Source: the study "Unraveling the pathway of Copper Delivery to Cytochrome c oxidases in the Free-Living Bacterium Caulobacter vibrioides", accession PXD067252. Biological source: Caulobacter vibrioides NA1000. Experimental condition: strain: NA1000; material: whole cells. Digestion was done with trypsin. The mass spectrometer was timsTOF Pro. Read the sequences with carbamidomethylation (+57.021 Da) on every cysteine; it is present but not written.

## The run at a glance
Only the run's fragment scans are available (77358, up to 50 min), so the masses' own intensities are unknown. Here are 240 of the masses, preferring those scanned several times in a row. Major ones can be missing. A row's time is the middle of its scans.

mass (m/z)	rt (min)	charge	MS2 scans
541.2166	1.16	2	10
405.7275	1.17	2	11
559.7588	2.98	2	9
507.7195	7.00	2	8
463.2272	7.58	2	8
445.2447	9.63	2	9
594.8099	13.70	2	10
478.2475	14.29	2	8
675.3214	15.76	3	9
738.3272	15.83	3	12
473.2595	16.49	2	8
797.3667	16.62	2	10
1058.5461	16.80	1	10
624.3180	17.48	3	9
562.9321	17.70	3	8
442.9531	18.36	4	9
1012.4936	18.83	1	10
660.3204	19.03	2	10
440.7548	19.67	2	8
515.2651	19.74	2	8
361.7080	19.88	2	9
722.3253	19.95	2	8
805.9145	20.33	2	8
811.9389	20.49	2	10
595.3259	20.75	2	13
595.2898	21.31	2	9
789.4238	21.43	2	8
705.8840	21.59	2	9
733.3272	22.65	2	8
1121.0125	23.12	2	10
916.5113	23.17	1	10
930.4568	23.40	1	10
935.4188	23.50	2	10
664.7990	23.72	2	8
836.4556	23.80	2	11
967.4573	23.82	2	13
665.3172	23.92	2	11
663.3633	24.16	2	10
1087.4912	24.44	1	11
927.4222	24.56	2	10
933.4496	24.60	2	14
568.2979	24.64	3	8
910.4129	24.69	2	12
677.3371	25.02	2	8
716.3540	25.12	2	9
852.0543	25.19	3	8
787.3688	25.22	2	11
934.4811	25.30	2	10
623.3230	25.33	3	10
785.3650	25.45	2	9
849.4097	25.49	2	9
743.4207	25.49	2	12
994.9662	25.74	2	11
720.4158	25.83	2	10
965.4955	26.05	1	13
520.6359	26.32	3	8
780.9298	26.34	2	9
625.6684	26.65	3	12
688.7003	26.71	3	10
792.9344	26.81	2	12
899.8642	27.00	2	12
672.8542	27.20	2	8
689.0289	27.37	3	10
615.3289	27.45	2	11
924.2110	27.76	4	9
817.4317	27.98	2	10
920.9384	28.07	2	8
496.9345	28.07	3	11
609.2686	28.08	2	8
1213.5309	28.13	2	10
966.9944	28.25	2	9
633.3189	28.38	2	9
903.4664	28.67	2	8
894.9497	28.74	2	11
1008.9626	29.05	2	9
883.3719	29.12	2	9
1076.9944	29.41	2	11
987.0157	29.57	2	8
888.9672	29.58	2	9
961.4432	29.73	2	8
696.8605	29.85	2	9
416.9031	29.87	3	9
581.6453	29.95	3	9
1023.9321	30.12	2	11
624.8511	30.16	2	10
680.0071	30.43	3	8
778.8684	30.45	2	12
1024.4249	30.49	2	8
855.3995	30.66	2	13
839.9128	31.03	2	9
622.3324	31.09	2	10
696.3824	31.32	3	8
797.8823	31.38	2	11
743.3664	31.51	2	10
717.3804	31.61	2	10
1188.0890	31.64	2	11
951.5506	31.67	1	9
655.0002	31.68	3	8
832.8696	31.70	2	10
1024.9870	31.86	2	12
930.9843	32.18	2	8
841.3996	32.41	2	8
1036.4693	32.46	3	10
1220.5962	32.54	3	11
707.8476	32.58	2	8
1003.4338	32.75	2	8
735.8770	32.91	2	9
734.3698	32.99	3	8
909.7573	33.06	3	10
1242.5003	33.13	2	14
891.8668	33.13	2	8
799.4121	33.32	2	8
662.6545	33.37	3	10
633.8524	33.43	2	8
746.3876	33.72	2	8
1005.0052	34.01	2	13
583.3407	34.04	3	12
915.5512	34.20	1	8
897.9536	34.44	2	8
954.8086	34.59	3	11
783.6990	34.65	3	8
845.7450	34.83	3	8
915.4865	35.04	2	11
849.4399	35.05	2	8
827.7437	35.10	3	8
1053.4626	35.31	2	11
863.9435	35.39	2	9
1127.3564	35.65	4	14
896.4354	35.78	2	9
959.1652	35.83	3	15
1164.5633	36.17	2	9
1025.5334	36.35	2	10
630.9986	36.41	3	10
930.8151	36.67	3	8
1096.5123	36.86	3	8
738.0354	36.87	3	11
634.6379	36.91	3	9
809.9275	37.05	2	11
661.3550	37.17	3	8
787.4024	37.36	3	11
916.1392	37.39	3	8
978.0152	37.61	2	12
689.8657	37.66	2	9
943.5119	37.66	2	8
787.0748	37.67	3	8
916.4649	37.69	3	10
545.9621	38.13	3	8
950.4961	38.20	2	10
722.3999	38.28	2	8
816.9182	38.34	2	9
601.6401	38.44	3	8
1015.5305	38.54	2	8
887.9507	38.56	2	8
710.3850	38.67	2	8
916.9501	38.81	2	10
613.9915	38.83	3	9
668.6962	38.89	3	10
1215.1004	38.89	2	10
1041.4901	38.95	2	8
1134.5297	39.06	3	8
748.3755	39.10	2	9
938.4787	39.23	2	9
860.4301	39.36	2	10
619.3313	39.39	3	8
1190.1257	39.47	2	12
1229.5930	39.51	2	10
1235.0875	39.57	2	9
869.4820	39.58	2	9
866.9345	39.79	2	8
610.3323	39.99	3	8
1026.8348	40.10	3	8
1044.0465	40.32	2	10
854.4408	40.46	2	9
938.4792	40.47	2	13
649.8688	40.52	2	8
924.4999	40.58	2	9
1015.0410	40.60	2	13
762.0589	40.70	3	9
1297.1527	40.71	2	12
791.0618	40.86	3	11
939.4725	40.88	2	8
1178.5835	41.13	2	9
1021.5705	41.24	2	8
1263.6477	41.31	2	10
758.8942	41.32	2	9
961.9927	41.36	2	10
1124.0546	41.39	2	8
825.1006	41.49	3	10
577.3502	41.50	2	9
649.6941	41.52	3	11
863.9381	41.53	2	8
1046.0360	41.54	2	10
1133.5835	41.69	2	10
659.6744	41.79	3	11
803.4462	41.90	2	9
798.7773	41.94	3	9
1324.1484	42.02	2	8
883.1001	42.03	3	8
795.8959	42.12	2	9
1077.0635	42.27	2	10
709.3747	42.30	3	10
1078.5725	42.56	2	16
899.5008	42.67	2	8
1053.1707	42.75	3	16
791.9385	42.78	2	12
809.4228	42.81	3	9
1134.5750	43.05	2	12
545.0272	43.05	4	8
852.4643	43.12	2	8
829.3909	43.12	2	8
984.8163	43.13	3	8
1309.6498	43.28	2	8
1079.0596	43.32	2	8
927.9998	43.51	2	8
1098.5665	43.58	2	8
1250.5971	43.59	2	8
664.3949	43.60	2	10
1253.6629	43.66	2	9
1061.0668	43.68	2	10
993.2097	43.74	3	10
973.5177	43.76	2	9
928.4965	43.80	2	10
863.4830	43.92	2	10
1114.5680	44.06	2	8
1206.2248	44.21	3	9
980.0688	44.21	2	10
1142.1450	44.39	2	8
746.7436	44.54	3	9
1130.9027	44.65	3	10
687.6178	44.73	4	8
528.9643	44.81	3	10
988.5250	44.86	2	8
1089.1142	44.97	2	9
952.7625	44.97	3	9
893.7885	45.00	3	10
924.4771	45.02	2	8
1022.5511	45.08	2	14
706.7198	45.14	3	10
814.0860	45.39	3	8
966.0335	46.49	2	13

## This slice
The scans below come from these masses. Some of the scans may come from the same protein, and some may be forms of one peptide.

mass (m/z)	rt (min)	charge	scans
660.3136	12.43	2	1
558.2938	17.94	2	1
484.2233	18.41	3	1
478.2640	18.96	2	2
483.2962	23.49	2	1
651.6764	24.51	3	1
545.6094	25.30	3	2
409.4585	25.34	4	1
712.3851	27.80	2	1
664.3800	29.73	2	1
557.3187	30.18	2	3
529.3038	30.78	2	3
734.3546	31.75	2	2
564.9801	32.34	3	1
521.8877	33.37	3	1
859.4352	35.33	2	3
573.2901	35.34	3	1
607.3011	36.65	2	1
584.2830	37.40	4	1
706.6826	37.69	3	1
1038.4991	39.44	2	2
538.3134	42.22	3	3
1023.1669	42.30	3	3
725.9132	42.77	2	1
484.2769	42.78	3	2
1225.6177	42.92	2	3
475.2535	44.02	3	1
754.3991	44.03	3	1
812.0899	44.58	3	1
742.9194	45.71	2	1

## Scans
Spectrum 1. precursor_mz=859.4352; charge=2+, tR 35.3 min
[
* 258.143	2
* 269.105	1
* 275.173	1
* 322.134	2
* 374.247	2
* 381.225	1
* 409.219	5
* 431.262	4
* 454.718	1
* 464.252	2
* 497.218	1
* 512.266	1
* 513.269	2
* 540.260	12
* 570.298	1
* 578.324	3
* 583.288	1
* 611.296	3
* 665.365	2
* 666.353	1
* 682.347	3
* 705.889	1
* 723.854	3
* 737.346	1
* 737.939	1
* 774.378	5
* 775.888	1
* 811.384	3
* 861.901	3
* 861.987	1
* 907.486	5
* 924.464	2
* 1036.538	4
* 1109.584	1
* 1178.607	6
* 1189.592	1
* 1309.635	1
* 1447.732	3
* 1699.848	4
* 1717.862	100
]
Suggested sequence: AVTHMAAELESFGVQK [0.99]
Source protein: 3-methylmercaptopropionyl-CoA ligase (CCNA_01382, A0A0H3C6D9)
Fragment assignments: {"275.17": "y2", "374.25": "y3", "431.26": "y4", "578.32": "y5", "665.37": "y6", "907.49": "y8", "1036.54": "y9", "1178.61": "y11", "1309.64": "y12", "723.85": "y13++", "774.38": "y14++", "409.22": "b4", "540.26": "b5", "611.30": "b6", "682.35": "b7", "811.38": "b8", "924.46": "b9", "258.14": "y2-NH3", "381.23": "a4", "512.27": "a5", "1717.86": "precursor"}

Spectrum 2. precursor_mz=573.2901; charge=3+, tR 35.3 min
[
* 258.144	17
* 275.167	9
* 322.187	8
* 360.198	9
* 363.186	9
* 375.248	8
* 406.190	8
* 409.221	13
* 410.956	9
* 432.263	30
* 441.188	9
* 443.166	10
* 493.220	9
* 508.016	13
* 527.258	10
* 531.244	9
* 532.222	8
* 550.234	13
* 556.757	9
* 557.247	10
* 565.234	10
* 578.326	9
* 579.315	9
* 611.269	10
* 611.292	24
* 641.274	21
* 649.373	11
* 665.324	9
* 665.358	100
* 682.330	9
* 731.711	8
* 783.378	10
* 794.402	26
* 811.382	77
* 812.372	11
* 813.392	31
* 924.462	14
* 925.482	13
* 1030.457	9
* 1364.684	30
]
The same neutral mass as scan 1, at another charge and at about the same time. Shared peaks include that scan's b4, b6, b7, b8, b9, y2, y5 and y6.
Suggested sequence: AVTHMAAELESFGVQK [0.99]
Source protein: 3-methylmercaptopropionyl-CoA ligase (CCNA_01382, A0A0H3C6D9)
Fragment assignments: {"275.17": "y2", "578.33": "y5", "665.36": "y6", "794.40": "y7", "409.22": "b4", "611.29": "b6", "682.33": "b7", "811.38": "b8", "406.19": "b8++", "924.46": "b9", "527.26": "b10++", "258.14": "y2-NH3", "783.38": "a8", "441.19": "internal THMA"}

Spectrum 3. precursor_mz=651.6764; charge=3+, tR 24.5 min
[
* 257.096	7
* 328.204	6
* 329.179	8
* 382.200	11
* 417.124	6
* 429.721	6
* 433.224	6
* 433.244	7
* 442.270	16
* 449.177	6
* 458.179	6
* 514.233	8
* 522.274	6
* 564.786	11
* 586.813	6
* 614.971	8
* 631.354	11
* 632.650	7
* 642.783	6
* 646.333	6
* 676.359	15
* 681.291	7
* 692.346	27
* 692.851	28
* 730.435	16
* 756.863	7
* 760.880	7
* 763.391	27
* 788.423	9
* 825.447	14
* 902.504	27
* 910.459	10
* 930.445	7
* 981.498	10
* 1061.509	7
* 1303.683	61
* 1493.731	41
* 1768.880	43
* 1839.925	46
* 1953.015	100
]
Suggested sequence: LAKEQPASFAFSKDSQAK [0.99]
Source protein: NADH-quinone oxidoreductase chain E (nuoE, A0A0H3C808)
Fragment assignments: {"433.24": "y4", "676.36": "y6", "763.39": "y7", "382.20": "y7++", "910.46": "y8", "981.50": "y9", "564.79": "y10++", "692.35": "y13++", "1768.88": "y16", "1839.93": "y17", "442.27": "b4", "825.45": "b8", "522.27": "b10++", "760.88": "b14++", "329.18": "y3-NH3", "1493.73": "y14-H2O", "586.81": "b11-H2O++", "692.85": "y13++ isotope"}

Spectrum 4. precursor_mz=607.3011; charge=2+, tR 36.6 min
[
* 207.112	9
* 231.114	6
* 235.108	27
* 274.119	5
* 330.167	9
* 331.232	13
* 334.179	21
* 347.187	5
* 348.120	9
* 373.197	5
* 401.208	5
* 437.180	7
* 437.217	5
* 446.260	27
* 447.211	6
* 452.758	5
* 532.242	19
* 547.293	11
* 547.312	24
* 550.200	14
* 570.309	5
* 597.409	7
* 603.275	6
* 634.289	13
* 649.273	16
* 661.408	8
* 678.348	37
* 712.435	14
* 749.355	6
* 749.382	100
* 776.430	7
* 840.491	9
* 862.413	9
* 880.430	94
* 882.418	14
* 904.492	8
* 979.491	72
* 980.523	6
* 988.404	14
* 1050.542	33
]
Suggested sequence: YAVMAMTDLAK [0.99]
Source protein: Rrf2 family protein (CCNA_01942, A0A0H3C7T4)
Fragment assignments: {"331.23": "y3", "446.26": "y4", "547.31": "y5", "678.35": "y6", "749.38": "y7", "880.43": "y8", "979.49": "y9", "1050.54": "y10", "235.11": "b2", "334.18": "b3", "862.41": "y8-H2O", "447.21": "b4-H2O", "649.27": "b6-H2O", "207.11": "a2", "330.17": "internal TDL", "348.12": "internal MTD"}

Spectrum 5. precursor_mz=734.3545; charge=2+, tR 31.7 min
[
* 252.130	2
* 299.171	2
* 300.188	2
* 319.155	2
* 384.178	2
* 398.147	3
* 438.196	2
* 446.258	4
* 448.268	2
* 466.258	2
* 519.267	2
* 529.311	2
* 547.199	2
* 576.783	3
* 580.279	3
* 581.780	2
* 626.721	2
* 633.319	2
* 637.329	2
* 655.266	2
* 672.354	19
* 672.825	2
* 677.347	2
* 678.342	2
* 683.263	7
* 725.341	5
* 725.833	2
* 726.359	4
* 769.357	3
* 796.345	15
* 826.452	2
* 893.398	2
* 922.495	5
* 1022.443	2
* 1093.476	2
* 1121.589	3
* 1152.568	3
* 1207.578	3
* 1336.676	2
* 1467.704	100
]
Suggested sequence: DSIDDHLPEAIDK [0.99]
Source protein: Transcriptional regulator TipR (tipR, A0A0H3C6G9)
Fragment assignments: {"446.26": "y4", "672.35": "y6", "922.50": "y8", "519.27": "y9++", "1152.57": "y10", "576.78": "y10++", "633.32": "y11++", "683.26": "b6", "796.35": "b7", "893.40": "b8", "1022.44": "b9", "1093.48": "b10", "438.20": "b8-H2O++", "655.27": "a6", "725.34": "precursor-H2O++", "725.83": "precursor-NH3++"}

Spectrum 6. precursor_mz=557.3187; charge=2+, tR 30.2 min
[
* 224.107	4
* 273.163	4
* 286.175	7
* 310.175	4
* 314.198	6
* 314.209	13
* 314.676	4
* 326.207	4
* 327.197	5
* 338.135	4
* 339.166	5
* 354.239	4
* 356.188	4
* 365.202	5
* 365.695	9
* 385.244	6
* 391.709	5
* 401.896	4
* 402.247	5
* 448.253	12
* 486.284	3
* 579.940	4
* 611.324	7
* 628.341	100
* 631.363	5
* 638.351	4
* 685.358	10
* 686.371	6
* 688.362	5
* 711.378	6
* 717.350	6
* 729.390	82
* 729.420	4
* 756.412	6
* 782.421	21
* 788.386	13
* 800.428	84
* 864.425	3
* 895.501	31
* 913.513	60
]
Suggested sequence: SLLATPEQVR [0.99]
Source protein: Uncharacterized protein (CCNA_00877, A0A0H3C4U2)
Fragment assignments: {"402.25": "y3", "628.34": "y5", "314.68": "y5++", "729.39": "y6", "365.20": "y6++", "800.43": "y7", "913.51": "y8", "314.21": "b3", "385.24": "b4", "611.32": "y5-NH3", "711.38": "y6-H2O", "356.19": "y6-H2O++", "782.42": "y7-H2O", "391.71": "y7-H2O++", "895.50": "y8-H2O", "448.25": "y8-H2O++", "286.18": "internal LAT"}

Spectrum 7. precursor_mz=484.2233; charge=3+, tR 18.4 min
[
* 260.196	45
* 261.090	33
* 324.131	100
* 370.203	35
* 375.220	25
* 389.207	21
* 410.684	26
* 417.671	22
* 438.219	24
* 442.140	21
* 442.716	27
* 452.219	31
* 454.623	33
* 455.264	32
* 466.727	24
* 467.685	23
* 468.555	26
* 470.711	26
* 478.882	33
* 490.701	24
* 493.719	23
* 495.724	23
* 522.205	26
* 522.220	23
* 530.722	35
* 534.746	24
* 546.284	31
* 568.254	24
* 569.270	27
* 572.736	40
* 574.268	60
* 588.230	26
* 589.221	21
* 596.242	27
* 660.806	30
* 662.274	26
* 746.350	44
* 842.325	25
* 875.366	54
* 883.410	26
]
Suggested sequence: MGEHLHNCPDLK [0.90]
Source protein: 3-methylmercaptopropionyl-CoA ligase (CCNA_01382, A0A0H3C6D9)
Fragment assignments: {"260.20": "y2", "375.22": "y3", "746.35": "y6", "883.41": "y7", "568.25": "b5", "596.24": "b10++"}

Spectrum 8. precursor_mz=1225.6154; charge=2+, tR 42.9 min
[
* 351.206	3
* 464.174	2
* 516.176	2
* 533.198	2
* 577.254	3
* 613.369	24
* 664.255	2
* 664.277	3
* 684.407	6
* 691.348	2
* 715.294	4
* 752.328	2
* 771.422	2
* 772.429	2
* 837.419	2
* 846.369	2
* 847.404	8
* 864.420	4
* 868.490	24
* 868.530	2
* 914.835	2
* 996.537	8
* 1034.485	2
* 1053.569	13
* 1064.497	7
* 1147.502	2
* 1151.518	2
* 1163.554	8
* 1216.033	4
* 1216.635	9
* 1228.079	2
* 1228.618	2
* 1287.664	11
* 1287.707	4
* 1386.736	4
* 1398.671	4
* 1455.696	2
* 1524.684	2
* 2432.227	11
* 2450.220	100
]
Suggested sequence: ANYDLSSIEAVAYGGAPSAPELVR [0.99]
Source protein: 3-methylmercaptopropionyl-CoA ligase (CCNA_01382, A0A0H3C6D9)
Fragment assignments: {"613.37": "y5", "684.41": "y6", "771.42": "y7", "868.49": "y8", "996.54": "y10", "1053.57": "y11", "1216.64": "y12", "1287.66": "y13", "1386.74": "y14", "464.17": "b4", "577.25": "b5", "864.42": "b8", "1064.50": "b10", "1163.55": "b11", "2450.22": "precursor"}

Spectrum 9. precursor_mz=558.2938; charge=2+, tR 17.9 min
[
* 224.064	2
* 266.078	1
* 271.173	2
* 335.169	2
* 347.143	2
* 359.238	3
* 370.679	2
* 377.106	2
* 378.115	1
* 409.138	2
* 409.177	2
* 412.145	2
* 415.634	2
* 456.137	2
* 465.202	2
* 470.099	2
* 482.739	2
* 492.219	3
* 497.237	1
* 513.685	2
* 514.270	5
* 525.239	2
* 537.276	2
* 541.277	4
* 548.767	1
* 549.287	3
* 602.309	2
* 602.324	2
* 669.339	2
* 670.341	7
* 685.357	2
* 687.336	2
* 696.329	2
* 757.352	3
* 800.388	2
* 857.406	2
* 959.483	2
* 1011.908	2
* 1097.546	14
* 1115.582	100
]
Suggested sequence: RLEDQDALR [0.90]
Source protein: Phosphohydrolase, Icc family (CCNA_01216, A0A0H3C7L2)
Fragment assignments: {"359.24": "y3", "602.32": "y5", "959.48": "y8", "514.27": "b4", "757.35": "b6", "271.17": "y2-NH3", "497.24": "b4-NH3", "549.29": "precursor-H2O++", "1115.58": "precursor"}

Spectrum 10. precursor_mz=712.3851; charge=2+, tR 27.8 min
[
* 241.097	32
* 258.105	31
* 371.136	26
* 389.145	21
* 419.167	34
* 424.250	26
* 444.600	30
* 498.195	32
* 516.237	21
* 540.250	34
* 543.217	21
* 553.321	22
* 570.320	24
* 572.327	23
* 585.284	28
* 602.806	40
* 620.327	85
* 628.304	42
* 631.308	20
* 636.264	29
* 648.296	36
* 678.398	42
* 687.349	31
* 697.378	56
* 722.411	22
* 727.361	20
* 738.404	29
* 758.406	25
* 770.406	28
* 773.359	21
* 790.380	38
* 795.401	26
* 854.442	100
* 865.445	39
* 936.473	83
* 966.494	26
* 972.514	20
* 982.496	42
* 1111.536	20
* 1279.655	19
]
Suggested sequence: LAKEQPASFAFSK [0.99]
Source protein: NADH-quinone oxidoreductase chain E (nuoE, A0A0H3C808)
Fragment assignments: {"854.44": "y8", "982.50": "y9", "1111.54": "y10", "620.33": "y11++", "570.32": "b5", "738.40": "b7", "972.51": "b9", "424.25": "b4-H2O"}

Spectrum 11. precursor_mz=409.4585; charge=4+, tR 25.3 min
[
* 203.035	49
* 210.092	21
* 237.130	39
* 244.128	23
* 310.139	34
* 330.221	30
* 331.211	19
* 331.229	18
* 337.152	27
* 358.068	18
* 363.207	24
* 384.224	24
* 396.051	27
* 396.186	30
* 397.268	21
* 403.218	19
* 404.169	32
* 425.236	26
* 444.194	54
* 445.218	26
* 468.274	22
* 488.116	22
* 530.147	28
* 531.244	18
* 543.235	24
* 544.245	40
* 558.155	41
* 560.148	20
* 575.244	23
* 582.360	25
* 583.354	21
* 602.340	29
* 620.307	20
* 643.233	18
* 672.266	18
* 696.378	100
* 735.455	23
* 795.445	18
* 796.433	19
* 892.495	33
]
Suggested sequence: AEDKSPDPVDIHVGR [0.90]
Source protein: HipB-family transcriptional regulator (CCNA_02755, A0A0H3CBD7)
Fragment assignments: {"331.21": "y3", "468.27": "y4", "696.38": "y6", "795.45": "y7", "892.50": "y8", "531.24": "b5"}

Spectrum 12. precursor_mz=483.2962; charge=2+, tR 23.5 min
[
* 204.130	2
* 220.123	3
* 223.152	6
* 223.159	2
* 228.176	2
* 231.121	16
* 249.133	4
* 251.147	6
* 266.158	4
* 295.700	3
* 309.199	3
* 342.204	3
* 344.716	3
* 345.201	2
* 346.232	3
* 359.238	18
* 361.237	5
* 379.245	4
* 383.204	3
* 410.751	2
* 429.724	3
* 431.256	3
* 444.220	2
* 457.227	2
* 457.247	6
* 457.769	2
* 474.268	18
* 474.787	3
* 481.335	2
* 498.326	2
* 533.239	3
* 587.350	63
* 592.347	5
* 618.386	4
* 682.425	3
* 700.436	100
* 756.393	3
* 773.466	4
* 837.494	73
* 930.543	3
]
Suggested sequence: KHLLDLAR [0.99]
Source protein: HipB-family transcriptional regulator (CCNA_02755, A0A0H3CBD7)
Fragment assignments: {"359.24": "y3", "474.27": "y4", "587.35": "y5", "700.44": "y6", "837.49": "y7", "266.16": "b2", "379.25": "b3", "682.43": "y6-H2O", "342.20": "y6-NH3++", "249.13": "b2-NH3", "361.24": "b3-H2O", "773.47": "b7-H2O", "474.79": "precursor-NH3++"}

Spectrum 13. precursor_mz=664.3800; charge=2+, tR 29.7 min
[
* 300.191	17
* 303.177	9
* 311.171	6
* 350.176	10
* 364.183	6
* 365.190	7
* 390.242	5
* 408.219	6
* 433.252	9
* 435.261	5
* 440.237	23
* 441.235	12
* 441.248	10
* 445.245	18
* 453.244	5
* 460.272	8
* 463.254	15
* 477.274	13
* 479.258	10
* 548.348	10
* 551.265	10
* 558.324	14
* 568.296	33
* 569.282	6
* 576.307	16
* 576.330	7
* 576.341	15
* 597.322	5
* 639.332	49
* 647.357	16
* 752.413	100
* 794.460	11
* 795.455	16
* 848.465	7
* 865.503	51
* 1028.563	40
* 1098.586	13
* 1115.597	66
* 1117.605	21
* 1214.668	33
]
Suggested sequence: LVSYLLAQHQR [0.99]
Source protein: CRP-family transcription regulator FtrB (ftrB, A0A0H3C866)
Fragment assignments: {"303.18": "y2", "440.24": "y3", "568.30": "y4", "639.33": "y5", "752.41": "y6", "865.50": "y7", "433.25": "y7++", "1028.56": "y8", "1115.60": "y9", "1214.67": "y10", "300.19": "b3", "463.25": "b4", "576.34": "b5", "551.27": "y4-NH3", "848.47": "y7-NH3", "445.25": "b4-H2O", "558.32": "b5-H2O", "435.26": "a4", "548.35": "a5", "390.24": "internal YLL", "477.27": "internal SYLL"}

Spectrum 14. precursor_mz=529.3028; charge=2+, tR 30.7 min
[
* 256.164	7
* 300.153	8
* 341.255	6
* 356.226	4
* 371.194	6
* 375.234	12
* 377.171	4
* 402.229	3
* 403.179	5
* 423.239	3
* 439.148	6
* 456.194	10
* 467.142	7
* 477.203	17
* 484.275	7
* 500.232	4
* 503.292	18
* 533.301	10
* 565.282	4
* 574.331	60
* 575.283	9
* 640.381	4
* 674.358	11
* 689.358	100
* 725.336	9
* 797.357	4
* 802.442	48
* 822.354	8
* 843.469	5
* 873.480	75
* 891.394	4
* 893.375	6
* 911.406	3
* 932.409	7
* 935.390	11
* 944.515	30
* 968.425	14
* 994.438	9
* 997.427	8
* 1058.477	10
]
Suggested sequence: LAALDAQSLR [0.99]
Source protein: Putative 8-amino-7-oxononanoate synthase (bioF, B8GVE2)
Fragment assignments: {"375.23": "y3", "503.29": "y4", "574.33": "y5", "689.36": "y6", "802.44": "y7", "873.48": "y8", "944.52": "y9", "256.16": "b3", "484.28": "b5", "300.15": "internal ALD", "371.19": "internal AALD"}

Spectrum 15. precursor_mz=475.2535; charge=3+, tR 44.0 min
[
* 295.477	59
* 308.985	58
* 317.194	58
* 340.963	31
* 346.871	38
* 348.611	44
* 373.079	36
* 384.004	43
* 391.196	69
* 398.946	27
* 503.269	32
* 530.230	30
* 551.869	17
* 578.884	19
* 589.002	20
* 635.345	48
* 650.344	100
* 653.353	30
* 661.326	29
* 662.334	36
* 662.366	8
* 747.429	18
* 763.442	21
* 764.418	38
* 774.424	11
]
Suggested sequence: ERDFLLFWAAR [0.90]
Source protein: Antiporter protein (CCNA_00408, A0A0H3C6S0)
Fragment assignments: {"317.19": "y3", "503.27": "y4", "650.34": "y5", "661.33": "b5", "774.42": "b6", "530.23": "b4-H2O"}

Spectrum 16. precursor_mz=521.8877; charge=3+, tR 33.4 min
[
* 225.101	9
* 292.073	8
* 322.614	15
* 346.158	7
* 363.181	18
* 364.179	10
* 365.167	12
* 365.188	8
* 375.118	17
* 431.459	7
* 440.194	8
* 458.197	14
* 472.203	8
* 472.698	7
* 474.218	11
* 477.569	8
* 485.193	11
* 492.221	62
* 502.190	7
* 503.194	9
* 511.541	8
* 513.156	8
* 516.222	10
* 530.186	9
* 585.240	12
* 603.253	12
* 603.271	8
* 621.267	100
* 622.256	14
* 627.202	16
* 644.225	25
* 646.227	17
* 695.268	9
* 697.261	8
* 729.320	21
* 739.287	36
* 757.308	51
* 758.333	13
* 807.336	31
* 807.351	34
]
Suggested sequence: CMTHNLWEEMGR [0.99]
Source protein: Rrf2 family protein (CCNA_01942, A0A0H3C7T4)
Fragment assignments: {"363.18": "y3", "492.22": "y4", "621.27": "y5", "807.35": "y6", "292.07": "b2", "530.19": "b4", "644.23": "b5", "322.61": "b5++", "757.31": "b6", "472.20": "b7++", "695.27": "b11++", "346.16": "y3-NH3", "474.22": "y4-H2O", "603.25": "y5-H2O", "375.12": "b3-H2O", "627.20": "b5-NH3", "502.19": "a4", "516.22": "precursor-NH3+++"}

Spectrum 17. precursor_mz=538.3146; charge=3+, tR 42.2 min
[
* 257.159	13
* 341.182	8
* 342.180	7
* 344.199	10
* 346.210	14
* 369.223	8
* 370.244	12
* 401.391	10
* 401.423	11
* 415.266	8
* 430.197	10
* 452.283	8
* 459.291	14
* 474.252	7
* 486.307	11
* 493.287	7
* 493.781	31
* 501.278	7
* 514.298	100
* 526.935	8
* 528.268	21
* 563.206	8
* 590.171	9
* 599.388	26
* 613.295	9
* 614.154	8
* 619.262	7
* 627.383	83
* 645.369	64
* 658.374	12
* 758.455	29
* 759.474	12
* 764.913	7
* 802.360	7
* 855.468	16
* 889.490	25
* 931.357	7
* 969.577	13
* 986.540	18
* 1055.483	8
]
Suggested sequence: KQSAVIPMLWLAQK [0.99]
Source protein: NADH-quinone oxidoreductase chain E (nuoE, A0A0H3C808)
Fragment assignments: {"346.21": "y3", "459.29": "y4", "645.37": "y5", "758.46": "y6", "889.49": "y7", "986.54": "y8", "493.78": "y8++", "257.16": "b2", "344.20": "b3", "514.30": "b5", "627.38": "b6", "855.47": "b8", "599.39": "a6"}

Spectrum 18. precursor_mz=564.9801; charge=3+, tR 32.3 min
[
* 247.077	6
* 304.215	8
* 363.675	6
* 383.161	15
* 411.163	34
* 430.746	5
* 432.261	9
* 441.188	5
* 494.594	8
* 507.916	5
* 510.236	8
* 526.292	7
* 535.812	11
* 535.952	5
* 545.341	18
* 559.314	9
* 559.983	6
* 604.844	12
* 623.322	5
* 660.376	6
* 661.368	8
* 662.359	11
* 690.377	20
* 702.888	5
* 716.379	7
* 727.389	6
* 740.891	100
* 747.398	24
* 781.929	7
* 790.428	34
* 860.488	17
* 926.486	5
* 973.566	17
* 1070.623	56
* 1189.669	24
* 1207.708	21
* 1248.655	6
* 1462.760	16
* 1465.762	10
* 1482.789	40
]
Suggested sequence: LVTGDHPLLSDLEKR [0.99]
Source protein: Putative 8-amino-7-oxononanoate synthase (bioF, B8GVE2)
Fragment assignments: {"432.26": "y3", "545.34": "y4", "660.38": "y5", "747.40": "y6", "860.49": "y7", "430.75": "y7++", "973.57": "y8", "1070.62": "y9", "535.81": "y9++", "690.38": "y12++", "740.89": "y13++", "790.43": "y14++", "623.32": "b6", "1189.67": "y10-H2O", "1462.76": "y13-H2O", "559.31": "precursor-NH3+++", "411.16": "internal TGDH", "526.29": "internal PLLSD"}

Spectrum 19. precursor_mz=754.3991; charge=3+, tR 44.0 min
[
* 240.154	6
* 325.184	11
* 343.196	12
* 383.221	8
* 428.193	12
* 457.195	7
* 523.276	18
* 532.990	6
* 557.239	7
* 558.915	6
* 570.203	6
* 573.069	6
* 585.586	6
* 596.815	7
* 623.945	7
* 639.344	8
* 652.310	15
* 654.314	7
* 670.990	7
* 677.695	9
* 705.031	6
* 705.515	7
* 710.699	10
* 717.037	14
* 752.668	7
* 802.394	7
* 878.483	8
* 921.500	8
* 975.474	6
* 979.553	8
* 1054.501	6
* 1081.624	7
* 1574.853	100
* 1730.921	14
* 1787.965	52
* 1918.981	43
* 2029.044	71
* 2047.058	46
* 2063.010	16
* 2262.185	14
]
Suggested sequence: LTQMGGVPTIAWQIIEHPNR [0.90]
Source protein: 3-methylmercaptopropionyl-CoA ligase (CCNA_01382, A0A0H3C6D9)
Fragment assignments: {"523.28": "y4", "652.31": "y5", "878.48": "y7", "596.82": "y9++", "1574.85": "y13", "1730.92": "y15", "1787.97": "y16", "1918.98": "y17", "2047.06": "y18", "343.20": "b3", "2029.04": "y18-H2O", "325.18": "b3-H2O"}

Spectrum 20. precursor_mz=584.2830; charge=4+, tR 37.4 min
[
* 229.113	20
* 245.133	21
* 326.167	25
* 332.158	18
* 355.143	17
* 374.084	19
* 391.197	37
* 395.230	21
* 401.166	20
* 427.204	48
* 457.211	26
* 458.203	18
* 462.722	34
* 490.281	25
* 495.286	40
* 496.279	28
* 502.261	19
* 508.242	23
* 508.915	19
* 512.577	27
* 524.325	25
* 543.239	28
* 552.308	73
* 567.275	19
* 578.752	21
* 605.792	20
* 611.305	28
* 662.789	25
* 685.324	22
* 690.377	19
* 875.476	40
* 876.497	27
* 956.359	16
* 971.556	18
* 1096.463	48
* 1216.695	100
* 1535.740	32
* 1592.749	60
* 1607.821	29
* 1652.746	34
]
Suggested sequence: MISFSCNDYLNLSQHHLVR [0.99]
Source protein: Putative 8-amino-7-oxononanoate synthase (bioF, B8GVE2)
Fragment assignments: {"524.33": "y4", "395.23": "y6++", "876.50": "y7", "495.29": "y8++", "552.31": "y9++", "1216.70": "y10", "690.38": "y11++", "245.13": "b2", "332.16": "b3", "971.56": "y8-H2O", "391.20": "internal YLN"}

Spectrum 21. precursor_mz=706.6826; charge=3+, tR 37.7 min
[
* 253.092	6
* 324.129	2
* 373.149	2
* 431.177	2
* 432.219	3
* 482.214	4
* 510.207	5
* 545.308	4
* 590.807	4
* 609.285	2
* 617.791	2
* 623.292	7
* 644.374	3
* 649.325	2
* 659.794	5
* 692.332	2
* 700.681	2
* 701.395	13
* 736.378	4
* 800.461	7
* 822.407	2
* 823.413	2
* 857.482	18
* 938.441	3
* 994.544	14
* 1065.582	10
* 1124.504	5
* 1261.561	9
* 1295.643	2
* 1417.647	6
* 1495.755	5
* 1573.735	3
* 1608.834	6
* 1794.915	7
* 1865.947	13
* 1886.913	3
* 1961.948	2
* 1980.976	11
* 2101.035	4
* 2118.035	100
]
Suggested sequence: HDAWLLSDDAHGVGVLAEGR [0.99]
Source protein: Putative 8-amino-7-oxononanoate synthase (bioF, B8GVE2)
Fragment assignments: {"432.22": "y4", "545.31": "y5", "644.37": "y6", "701.40": "y7", "800.46": "y8", "857.48": "y9", "994.54": "y10", "1065.58": "y11", "590.81": "y12++", "1295.64": "y13", "1495.76": "y15", "1608.83": "y16", "1794.92": "y17", "1865.95": "y18", "1980.98": "y19", "253.09": "b2", "324.13": "b3", "510.21": "b4", "623.29": "b5", "736.38": "b6", "823.41": "b7", "938.44": "b8", "1124.50": "b10", "1261.56": "b11", "659.79": "b12++", "1417.65": "b13", "1573.74": "b15", "1886.91": "b18", "482.21": "a4", "700.68": "precursor-H2O+++", "2118.04": "precursor", "373.15": "internal DAW", "431.18": "internal LSDD"}

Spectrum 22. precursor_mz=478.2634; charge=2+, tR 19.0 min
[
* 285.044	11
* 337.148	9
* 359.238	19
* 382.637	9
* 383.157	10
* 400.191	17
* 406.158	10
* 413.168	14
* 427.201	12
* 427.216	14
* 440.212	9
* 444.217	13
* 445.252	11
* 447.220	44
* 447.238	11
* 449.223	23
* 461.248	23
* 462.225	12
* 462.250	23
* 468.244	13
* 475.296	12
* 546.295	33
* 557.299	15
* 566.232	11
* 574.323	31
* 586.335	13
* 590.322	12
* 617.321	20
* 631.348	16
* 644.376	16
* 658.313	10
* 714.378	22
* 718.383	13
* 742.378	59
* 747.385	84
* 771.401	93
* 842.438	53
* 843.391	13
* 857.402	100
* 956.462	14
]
Suggested sequence: LAGPAVGDQK [0.99]
Source protein: Uncharacterized protein (CCNA_00877, A0A0H3C4U2)
Fragment assignments: {"447.22": "y4", "617.32": "y6", "714.38": "y7", "771.40": "y8", "842.44": "y9", "440.21": "internal PAVGD"}

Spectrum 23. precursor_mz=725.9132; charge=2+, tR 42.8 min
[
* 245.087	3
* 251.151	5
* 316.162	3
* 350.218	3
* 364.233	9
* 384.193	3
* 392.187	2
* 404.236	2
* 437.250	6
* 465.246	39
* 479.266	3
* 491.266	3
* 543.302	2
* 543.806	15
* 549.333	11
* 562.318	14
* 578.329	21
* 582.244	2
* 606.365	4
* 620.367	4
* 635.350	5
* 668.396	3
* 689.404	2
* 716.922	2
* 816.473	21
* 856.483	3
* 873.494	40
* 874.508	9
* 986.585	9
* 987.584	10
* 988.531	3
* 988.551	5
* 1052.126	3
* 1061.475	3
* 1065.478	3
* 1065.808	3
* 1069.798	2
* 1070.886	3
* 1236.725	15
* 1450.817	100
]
Suggested sequence: DVLHIGPGGFGLLR [0.90]
Source protein: Antiporter protein (CCNA_00408, A0A0H3C6S0)
Fragment assignments: {"816.47": "y8", "873.49": "y9", "437.25": "y9++", "986.59": "y10", "562.32": "y11++", "1236.73": "y12", "668.40": "y13++", "465.25": "b4", "578.33": "b5", "635.35": "b6", "1450.82": "precursor", "251.15": "internal LH", "350.22": "internal VLH", "364.23": "internal LHI", "987.58": "y10 isotope"}

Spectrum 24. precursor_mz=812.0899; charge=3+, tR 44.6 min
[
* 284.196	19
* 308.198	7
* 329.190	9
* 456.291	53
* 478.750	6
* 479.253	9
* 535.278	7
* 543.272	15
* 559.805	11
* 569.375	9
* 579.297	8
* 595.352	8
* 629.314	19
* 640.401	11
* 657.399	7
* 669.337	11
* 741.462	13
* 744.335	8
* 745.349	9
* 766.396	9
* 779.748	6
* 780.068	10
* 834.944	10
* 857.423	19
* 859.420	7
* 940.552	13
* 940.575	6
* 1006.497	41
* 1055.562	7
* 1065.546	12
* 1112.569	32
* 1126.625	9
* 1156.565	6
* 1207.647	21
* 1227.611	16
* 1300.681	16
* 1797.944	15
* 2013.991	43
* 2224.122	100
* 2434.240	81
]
Suggested sequence: unidentified
A peptide near this m/z would explain some peaks: GLLLTDAAQTALPALR, charge 2, m/z 812.48; its peaks: b3 284.20, y4 456.29, y5 569.38, y7 741.46, y9 940.55, y11 1126.63

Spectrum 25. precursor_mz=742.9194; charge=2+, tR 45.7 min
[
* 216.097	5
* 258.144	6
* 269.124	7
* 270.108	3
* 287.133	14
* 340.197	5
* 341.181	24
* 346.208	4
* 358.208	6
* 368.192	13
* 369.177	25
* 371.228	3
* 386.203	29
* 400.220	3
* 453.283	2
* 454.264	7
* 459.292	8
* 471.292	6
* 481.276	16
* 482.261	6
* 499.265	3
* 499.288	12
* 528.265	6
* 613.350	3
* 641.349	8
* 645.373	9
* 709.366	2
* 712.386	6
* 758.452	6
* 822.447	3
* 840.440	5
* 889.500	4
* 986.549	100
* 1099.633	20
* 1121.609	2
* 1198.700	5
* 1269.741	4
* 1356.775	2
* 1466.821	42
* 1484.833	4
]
Against scan 17, this peptide measures about 128.10 Da lighter. Shared peaks include scan 17's y3, y4, y5, y6, y7 and y8. Moved by the same mass: scan 17's b3 to 216.10 (b2 here), b5 to 386.20 (b4 here), b6 to 499.29 (b5 here).
Suggested sequence: QSAVIPMLWLAQK [0.99]
Source protein: NADH-quinone oxidoreductase chain E (nuoE, A0A0H3C808)
Fragment assignments: {"346.21": "y3", "459.29": "y4", "645.37": "y5", "758.45": "y6", "889.50": "y7", "986.55": "y8", "1099.63": "y9", "1198.70": "y10", "1269.74": "y11", "1356.78": "y12", "216.10": "b2", "287.13": "b3", "386.20": "b4", "499.29": "b5", "258.14": "y2-NH3", "269.12": "b3-H2O", "270.11": "b3-NH3", "368.19": "b4-H2O", "369.18": "b4-NH3", "481.28": "b5-H2O", "482.26": "b5-NH3", "709.37": "b7-H2O", "822.45": "b8-H2O", "1121.61": "b10-H2O", "358.21": "a4", "471.29": "a5", "1484.83": "precursor", "371.23": "internal SAVI", "499.27": "internal WLAQ", "528.27": "internal PMLW", "641.35": "internal PMLWL", "712.39": "internal PMLWLA"}

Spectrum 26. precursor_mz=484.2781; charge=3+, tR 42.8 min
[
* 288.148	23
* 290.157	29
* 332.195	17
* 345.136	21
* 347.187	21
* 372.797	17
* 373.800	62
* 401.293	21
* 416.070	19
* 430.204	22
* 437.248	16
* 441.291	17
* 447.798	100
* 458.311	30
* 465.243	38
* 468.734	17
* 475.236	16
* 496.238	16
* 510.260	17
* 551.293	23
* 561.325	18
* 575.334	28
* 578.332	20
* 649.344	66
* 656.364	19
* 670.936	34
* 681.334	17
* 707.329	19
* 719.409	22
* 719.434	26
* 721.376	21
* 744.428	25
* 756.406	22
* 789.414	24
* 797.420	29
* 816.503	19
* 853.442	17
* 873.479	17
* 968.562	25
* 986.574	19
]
Same neutral mass as scan 23, at another charge and at about the same time. The peaks in common include that scan's b4, b5, y9, y9++ and y10.
Suggested sequence: DVLHIGPGGFGLLR [0.90]
Source protein: Antiporter protein (CCNA_00408, A0A0H3C6S0)
Fragment assignments: {"401.29": "y3", "458.31": "y4", "719.41": "y7", "873.48": "y9", "437.25": "y9++", "986.57": "y10", "465.24": "b4", "578.33": "b5", "789.41": "b8", "441.29": "y4-NH3"}

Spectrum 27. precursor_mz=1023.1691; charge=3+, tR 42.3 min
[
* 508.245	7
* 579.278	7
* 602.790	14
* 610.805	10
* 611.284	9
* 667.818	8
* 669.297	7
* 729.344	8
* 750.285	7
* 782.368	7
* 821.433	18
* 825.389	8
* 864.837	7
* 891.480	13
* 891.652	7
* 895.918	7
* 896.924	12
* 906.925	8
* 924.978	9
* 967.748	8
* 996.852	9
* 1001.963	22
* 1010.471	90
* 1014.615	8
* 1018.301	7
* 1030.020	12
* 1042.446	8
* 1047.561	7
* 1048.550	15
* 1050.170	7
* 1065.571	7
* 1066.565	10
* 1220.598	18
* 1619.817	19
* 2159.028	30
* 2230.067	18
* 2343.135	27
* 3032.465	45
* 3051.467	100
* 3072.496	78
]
Suggested sequence: EPEGLAQLARPDPMIDNPIGESFSQAER [0.90]
Source protein: CRP-family transcription regulator FtrB (ftrB, A0A0H3C866)
Fragment assignments: {"1010.47": "y9", "1220.60": "y11", "610.81": "y11++", "667.82": "y12++", "895.92": "y16++", "1001.96": "y18++", "2159.03": "y19", "2230.07": "y20", "2343.14": "y21", "1065.57": "b10", "508.25": "b5-H2O", "579.28": "b6-H2O", "1047.56": "b10-H2O", "1048.55": "b10-NH3", "669.30": "internal PDPMID"}

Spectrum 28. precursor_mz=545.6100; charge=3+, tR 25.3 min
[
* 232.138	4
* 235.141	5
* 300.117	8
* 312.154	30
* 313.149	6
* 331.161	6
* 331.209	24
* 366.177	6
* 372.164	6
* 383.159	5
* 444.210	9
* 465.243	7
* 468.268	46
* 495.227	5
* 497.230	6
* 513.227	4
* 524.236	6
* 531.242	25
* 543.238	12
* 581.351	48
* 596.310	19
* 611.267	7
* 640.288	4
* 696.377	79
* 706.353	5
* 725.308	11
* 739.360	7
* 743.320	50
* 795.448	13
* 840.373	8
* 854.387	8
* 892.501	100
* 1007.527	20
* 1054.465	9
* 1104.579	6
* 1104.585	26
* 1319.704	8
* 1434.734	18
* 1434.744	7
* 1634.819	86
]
The same neutral mass as scan 11, in a different charge state and at about the same time. Shared peaks include scan 11's b5, y3, y4, y6, y7 and y8.
Suggested sequence: AEDKSPDPVDIHVGR [0.99]
Source protein: HipB-family transcriptional regulator (CCNA_02755, A0A0H3CBD7)
Fragment assignments: {"232.14": "y2", "331.21": "y3", "468.27": "y4", "581.35": "y5", "696.38": "y6", "795.45": "y7", "892.50": "y8", "1007.53": "y9", "1104.58": "y10", "596.31": "y11++", "1319.70": "y12", "1434.73": "y13", "444.21": "b4", "531.24": "b5", "743.32": "b7", "372.16": "b7++", "840.37": "b8", "1054.47": "b10", "513.23": "b5-H2O", "611.27": "b6-NH3", "725.31": "b7-H2O", "1634.82": "precursor", "300.12": "internal SPD", "312.15": "internal DPV", "313.15": "internal DKS-H2O", "331.16": "internal DKS", "366.18": "internal DIH", "465.24": "internal VDIH", "524.24": "internal PDPVD"}

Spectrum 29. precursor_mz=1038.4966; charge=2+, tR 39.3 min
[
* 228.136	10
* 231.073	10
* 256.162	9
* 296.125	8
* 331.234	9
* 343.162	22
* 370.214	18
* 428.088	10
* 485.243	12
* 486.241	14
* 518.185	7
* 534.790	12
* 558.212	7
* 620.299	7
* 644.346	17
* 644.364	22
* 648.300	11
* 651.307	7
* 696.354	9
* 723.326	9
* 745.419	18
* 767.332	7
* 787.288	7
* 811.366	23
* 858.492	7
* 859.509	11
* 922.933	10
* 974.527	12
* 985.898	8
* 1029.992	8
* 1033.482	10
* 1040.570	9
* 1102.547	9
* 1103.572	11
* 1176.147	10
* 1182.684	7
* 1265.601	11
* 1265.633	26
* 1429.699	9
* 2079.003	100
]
Suggested sequence: AAINDYYYEDLTPESLAK [0.99]
Source protein: NADH-quinone oxidoreductase chain E (nuoE, A0A0H3C808)
Fragment assignments: {"331.23": "y3", "644.36": "y6", "745.42": "y7", "858.49": "y8", "1102.55": "y10", "1265.63": "y11", "256.16": "b3", "370.21": "b4", "485.24": "b5", "648.30": "b6", "811.37": "b7", "1029.99": "precursor-NH3++", "343.16": "internal IND"}

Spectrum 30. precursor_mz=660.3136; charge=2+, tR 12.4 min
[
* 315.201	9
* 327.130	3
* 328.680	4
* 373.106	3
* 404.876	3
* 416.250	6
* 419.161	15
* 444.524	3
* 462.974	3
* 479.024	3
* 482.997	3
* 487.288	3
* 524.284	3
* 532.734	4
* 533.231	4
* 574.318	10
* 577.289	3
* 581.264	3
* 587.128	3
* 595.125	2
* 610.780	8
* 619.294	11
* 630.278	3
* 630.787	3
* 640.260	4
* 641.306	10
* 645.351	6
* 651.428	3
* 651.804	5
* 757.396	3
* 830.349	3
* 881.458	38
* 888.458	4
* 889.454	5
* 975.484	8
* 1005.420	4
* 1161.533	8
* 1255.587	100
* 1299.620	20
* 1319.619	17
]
Suggested sequence: SAGESDQASATPAK [0.90]
Source protein: Arginine biosynthesis bifunctional protein ArgJ (argJ, A0A0H3CE38)
Fragment assignments: {"315.20": "y3", "416.25": "y4", "487.29": "y5", "574.32": "y6", "645.35": "y7", "888.46": "y9", "975.48": "y10", "1161.53": "y12", "581.26": "y12++", "1005.42": "b11", "327.13": "b4-H2O", "651.80": "precursor-NH3++"}

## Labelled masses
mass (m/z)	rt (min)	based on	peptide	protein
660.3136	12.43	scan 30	SAGESDQASATPAK	argJ
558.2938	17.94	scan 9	RLEDQDALR	Phosphohydrolase, Icc family (A0A0H3C7L2)
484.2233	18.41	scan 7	MGEHLHNCPDLK	3-methylmercaptopropionyl-CoA ligase (A0A0H3C6D9)
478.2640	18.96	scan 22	LAGPAVGDQK	Uncharacterized protein (A0A0H3C4U2)
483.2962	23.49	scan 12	KHLLDLAR	HipB-family transcriptional regulator (A0A0H3CBD7)
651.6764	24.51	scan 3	LAKEQPASFAFSKDSQAK	nuoE
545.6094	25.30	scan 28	AEDKSPDPVDIHVGR	HipB-family transcriptional regulator (A0A0H3CBD7)
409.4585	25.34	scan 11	AEDKSPDPVDIHVGR	HipB-family transcriptional regulator (A0A0H3CBD7)
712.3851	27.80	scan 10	LAKEQPASFAFSK	nuoE
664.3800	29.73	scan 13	LVSYLLAQHQR	ftrB
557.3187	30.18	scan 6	SLLATPEQVR	Uncharacterized protein (A0A0H3C4U2)
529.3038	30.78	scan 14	LAALDAQSLR	bioF
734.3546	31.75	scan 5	DSIDDHLPEAIDK	tipR
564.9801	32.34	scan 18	LVTGDHPLLSDLEKR	bioF
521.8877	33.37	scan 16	CMTHNLWEEMGR	Rrf2 family protein (A0A0H3C7T4)
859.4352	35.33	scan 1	AVTHMAAELESFGVQK	3-methylmercaptopropionyl-CoA ligase (A0A0H3C6D9)
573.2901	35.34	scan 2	AVTHMAAELESFGVQK	3-methylmercaptopropionyl-CoA ligase (A0A0H3C6D9)
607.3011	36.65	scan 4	YAVMAMTDLAK	Rrf2 family protein (A0A0H3C7T4)
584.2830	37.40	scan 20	MISFSCNDYLNLSQHHLVR	bioF
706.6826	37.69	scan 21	HDAWLLSDDAHGVGVLAEGR	bioF
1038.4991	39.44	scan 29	AAINDYYYEDLTPESLAK	nuoE
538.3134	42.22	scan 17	KQSAVIPMLWLAQK	nuoE
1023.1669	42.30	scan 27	EPEGLAQLARPDPMIDNPIGESFSQAER	ftrB
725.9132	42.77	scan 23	DVLHIGPGGFGLLR	Antiporter protein (A0A0H3C6S0)
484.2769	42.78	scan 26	DVLHIGPGGFGLLR	Antiporter protein (A0A0H3C6S0)
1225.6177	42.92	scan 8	ANYDLSSIEAVAYGGAPSAPELVR	3-methylmercaptopropionyl-CoA ligase (A0A0H3C6D9)
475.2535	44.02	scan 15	ERDFLLFWAAR	Antiporter protein (A0A0H3C6S0)
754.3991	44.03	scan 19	LTQMGGVPTIAWQIIEHPNR	3-methylmercaptopropionyl-CoA ligase (A0A0H3C6D9)
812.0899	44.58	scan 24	unknown	-
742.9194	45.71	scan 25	QSAVIPMLWLAQK	nuoE

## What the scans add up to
- Scans 1, 2, 7, 8 and 19: 4 peptides of 3-methylmercaptopropionyl-CoA ligase (CCNA_01382, A0A0H3C6D9). These scans cover residues 83-98, 160-171 and 321-364 of its 583 residues.
- Scans 3, 10, 17, 25 and 29: 5 peptides of NADH-quinone oxidoreductase chain E (nuoE, A0A0H3C808). These scans cover residues 6-23, 36-49 and 147-164 of its 228 residues.
- Scans 4 and 16: 2 peptides of Rrf2 family protein (CCNA_01942, A0A0H3C7T4). These scans cover residues 9-19 and 112-123 of its 158 residues.
- Scans 6 and 22: 2 peptides of Uncharacterized protein (CCNA_00877, A0A0H3C4U2). These scans cover residues 135-144 and 189-198 of its 202 residues.
- Scans 11, 12 and 28: 2 peptides of HipB-family transcriptional regulator (CCNA_02755, A0A0H3CBD7). These scans cover residues 2-16 and 119-126 of its 132 residues.
- Scans 13 and 27: 2 peptides of CRP-family transcription regulator FtrB (ftrB, A0A0H3C866). These scans cover residues 155-165 and 215-242 of its 255 residues.
- Scans 14, 18, 20 and 21: 4 peptides of Putative 8-amino-7-oxononanoate synthase (bioF, B8GVE2). These scans cover residues 12-21, 42-60, 79-93 and 200-219 of its 384 residues.
- Scans 15, 23 and 26: 2 peptides of Antiporter protein (CCNA_00408, A0A0H3C6S0). These scans cover residues 23-33 and 265-278 of its 422 residues.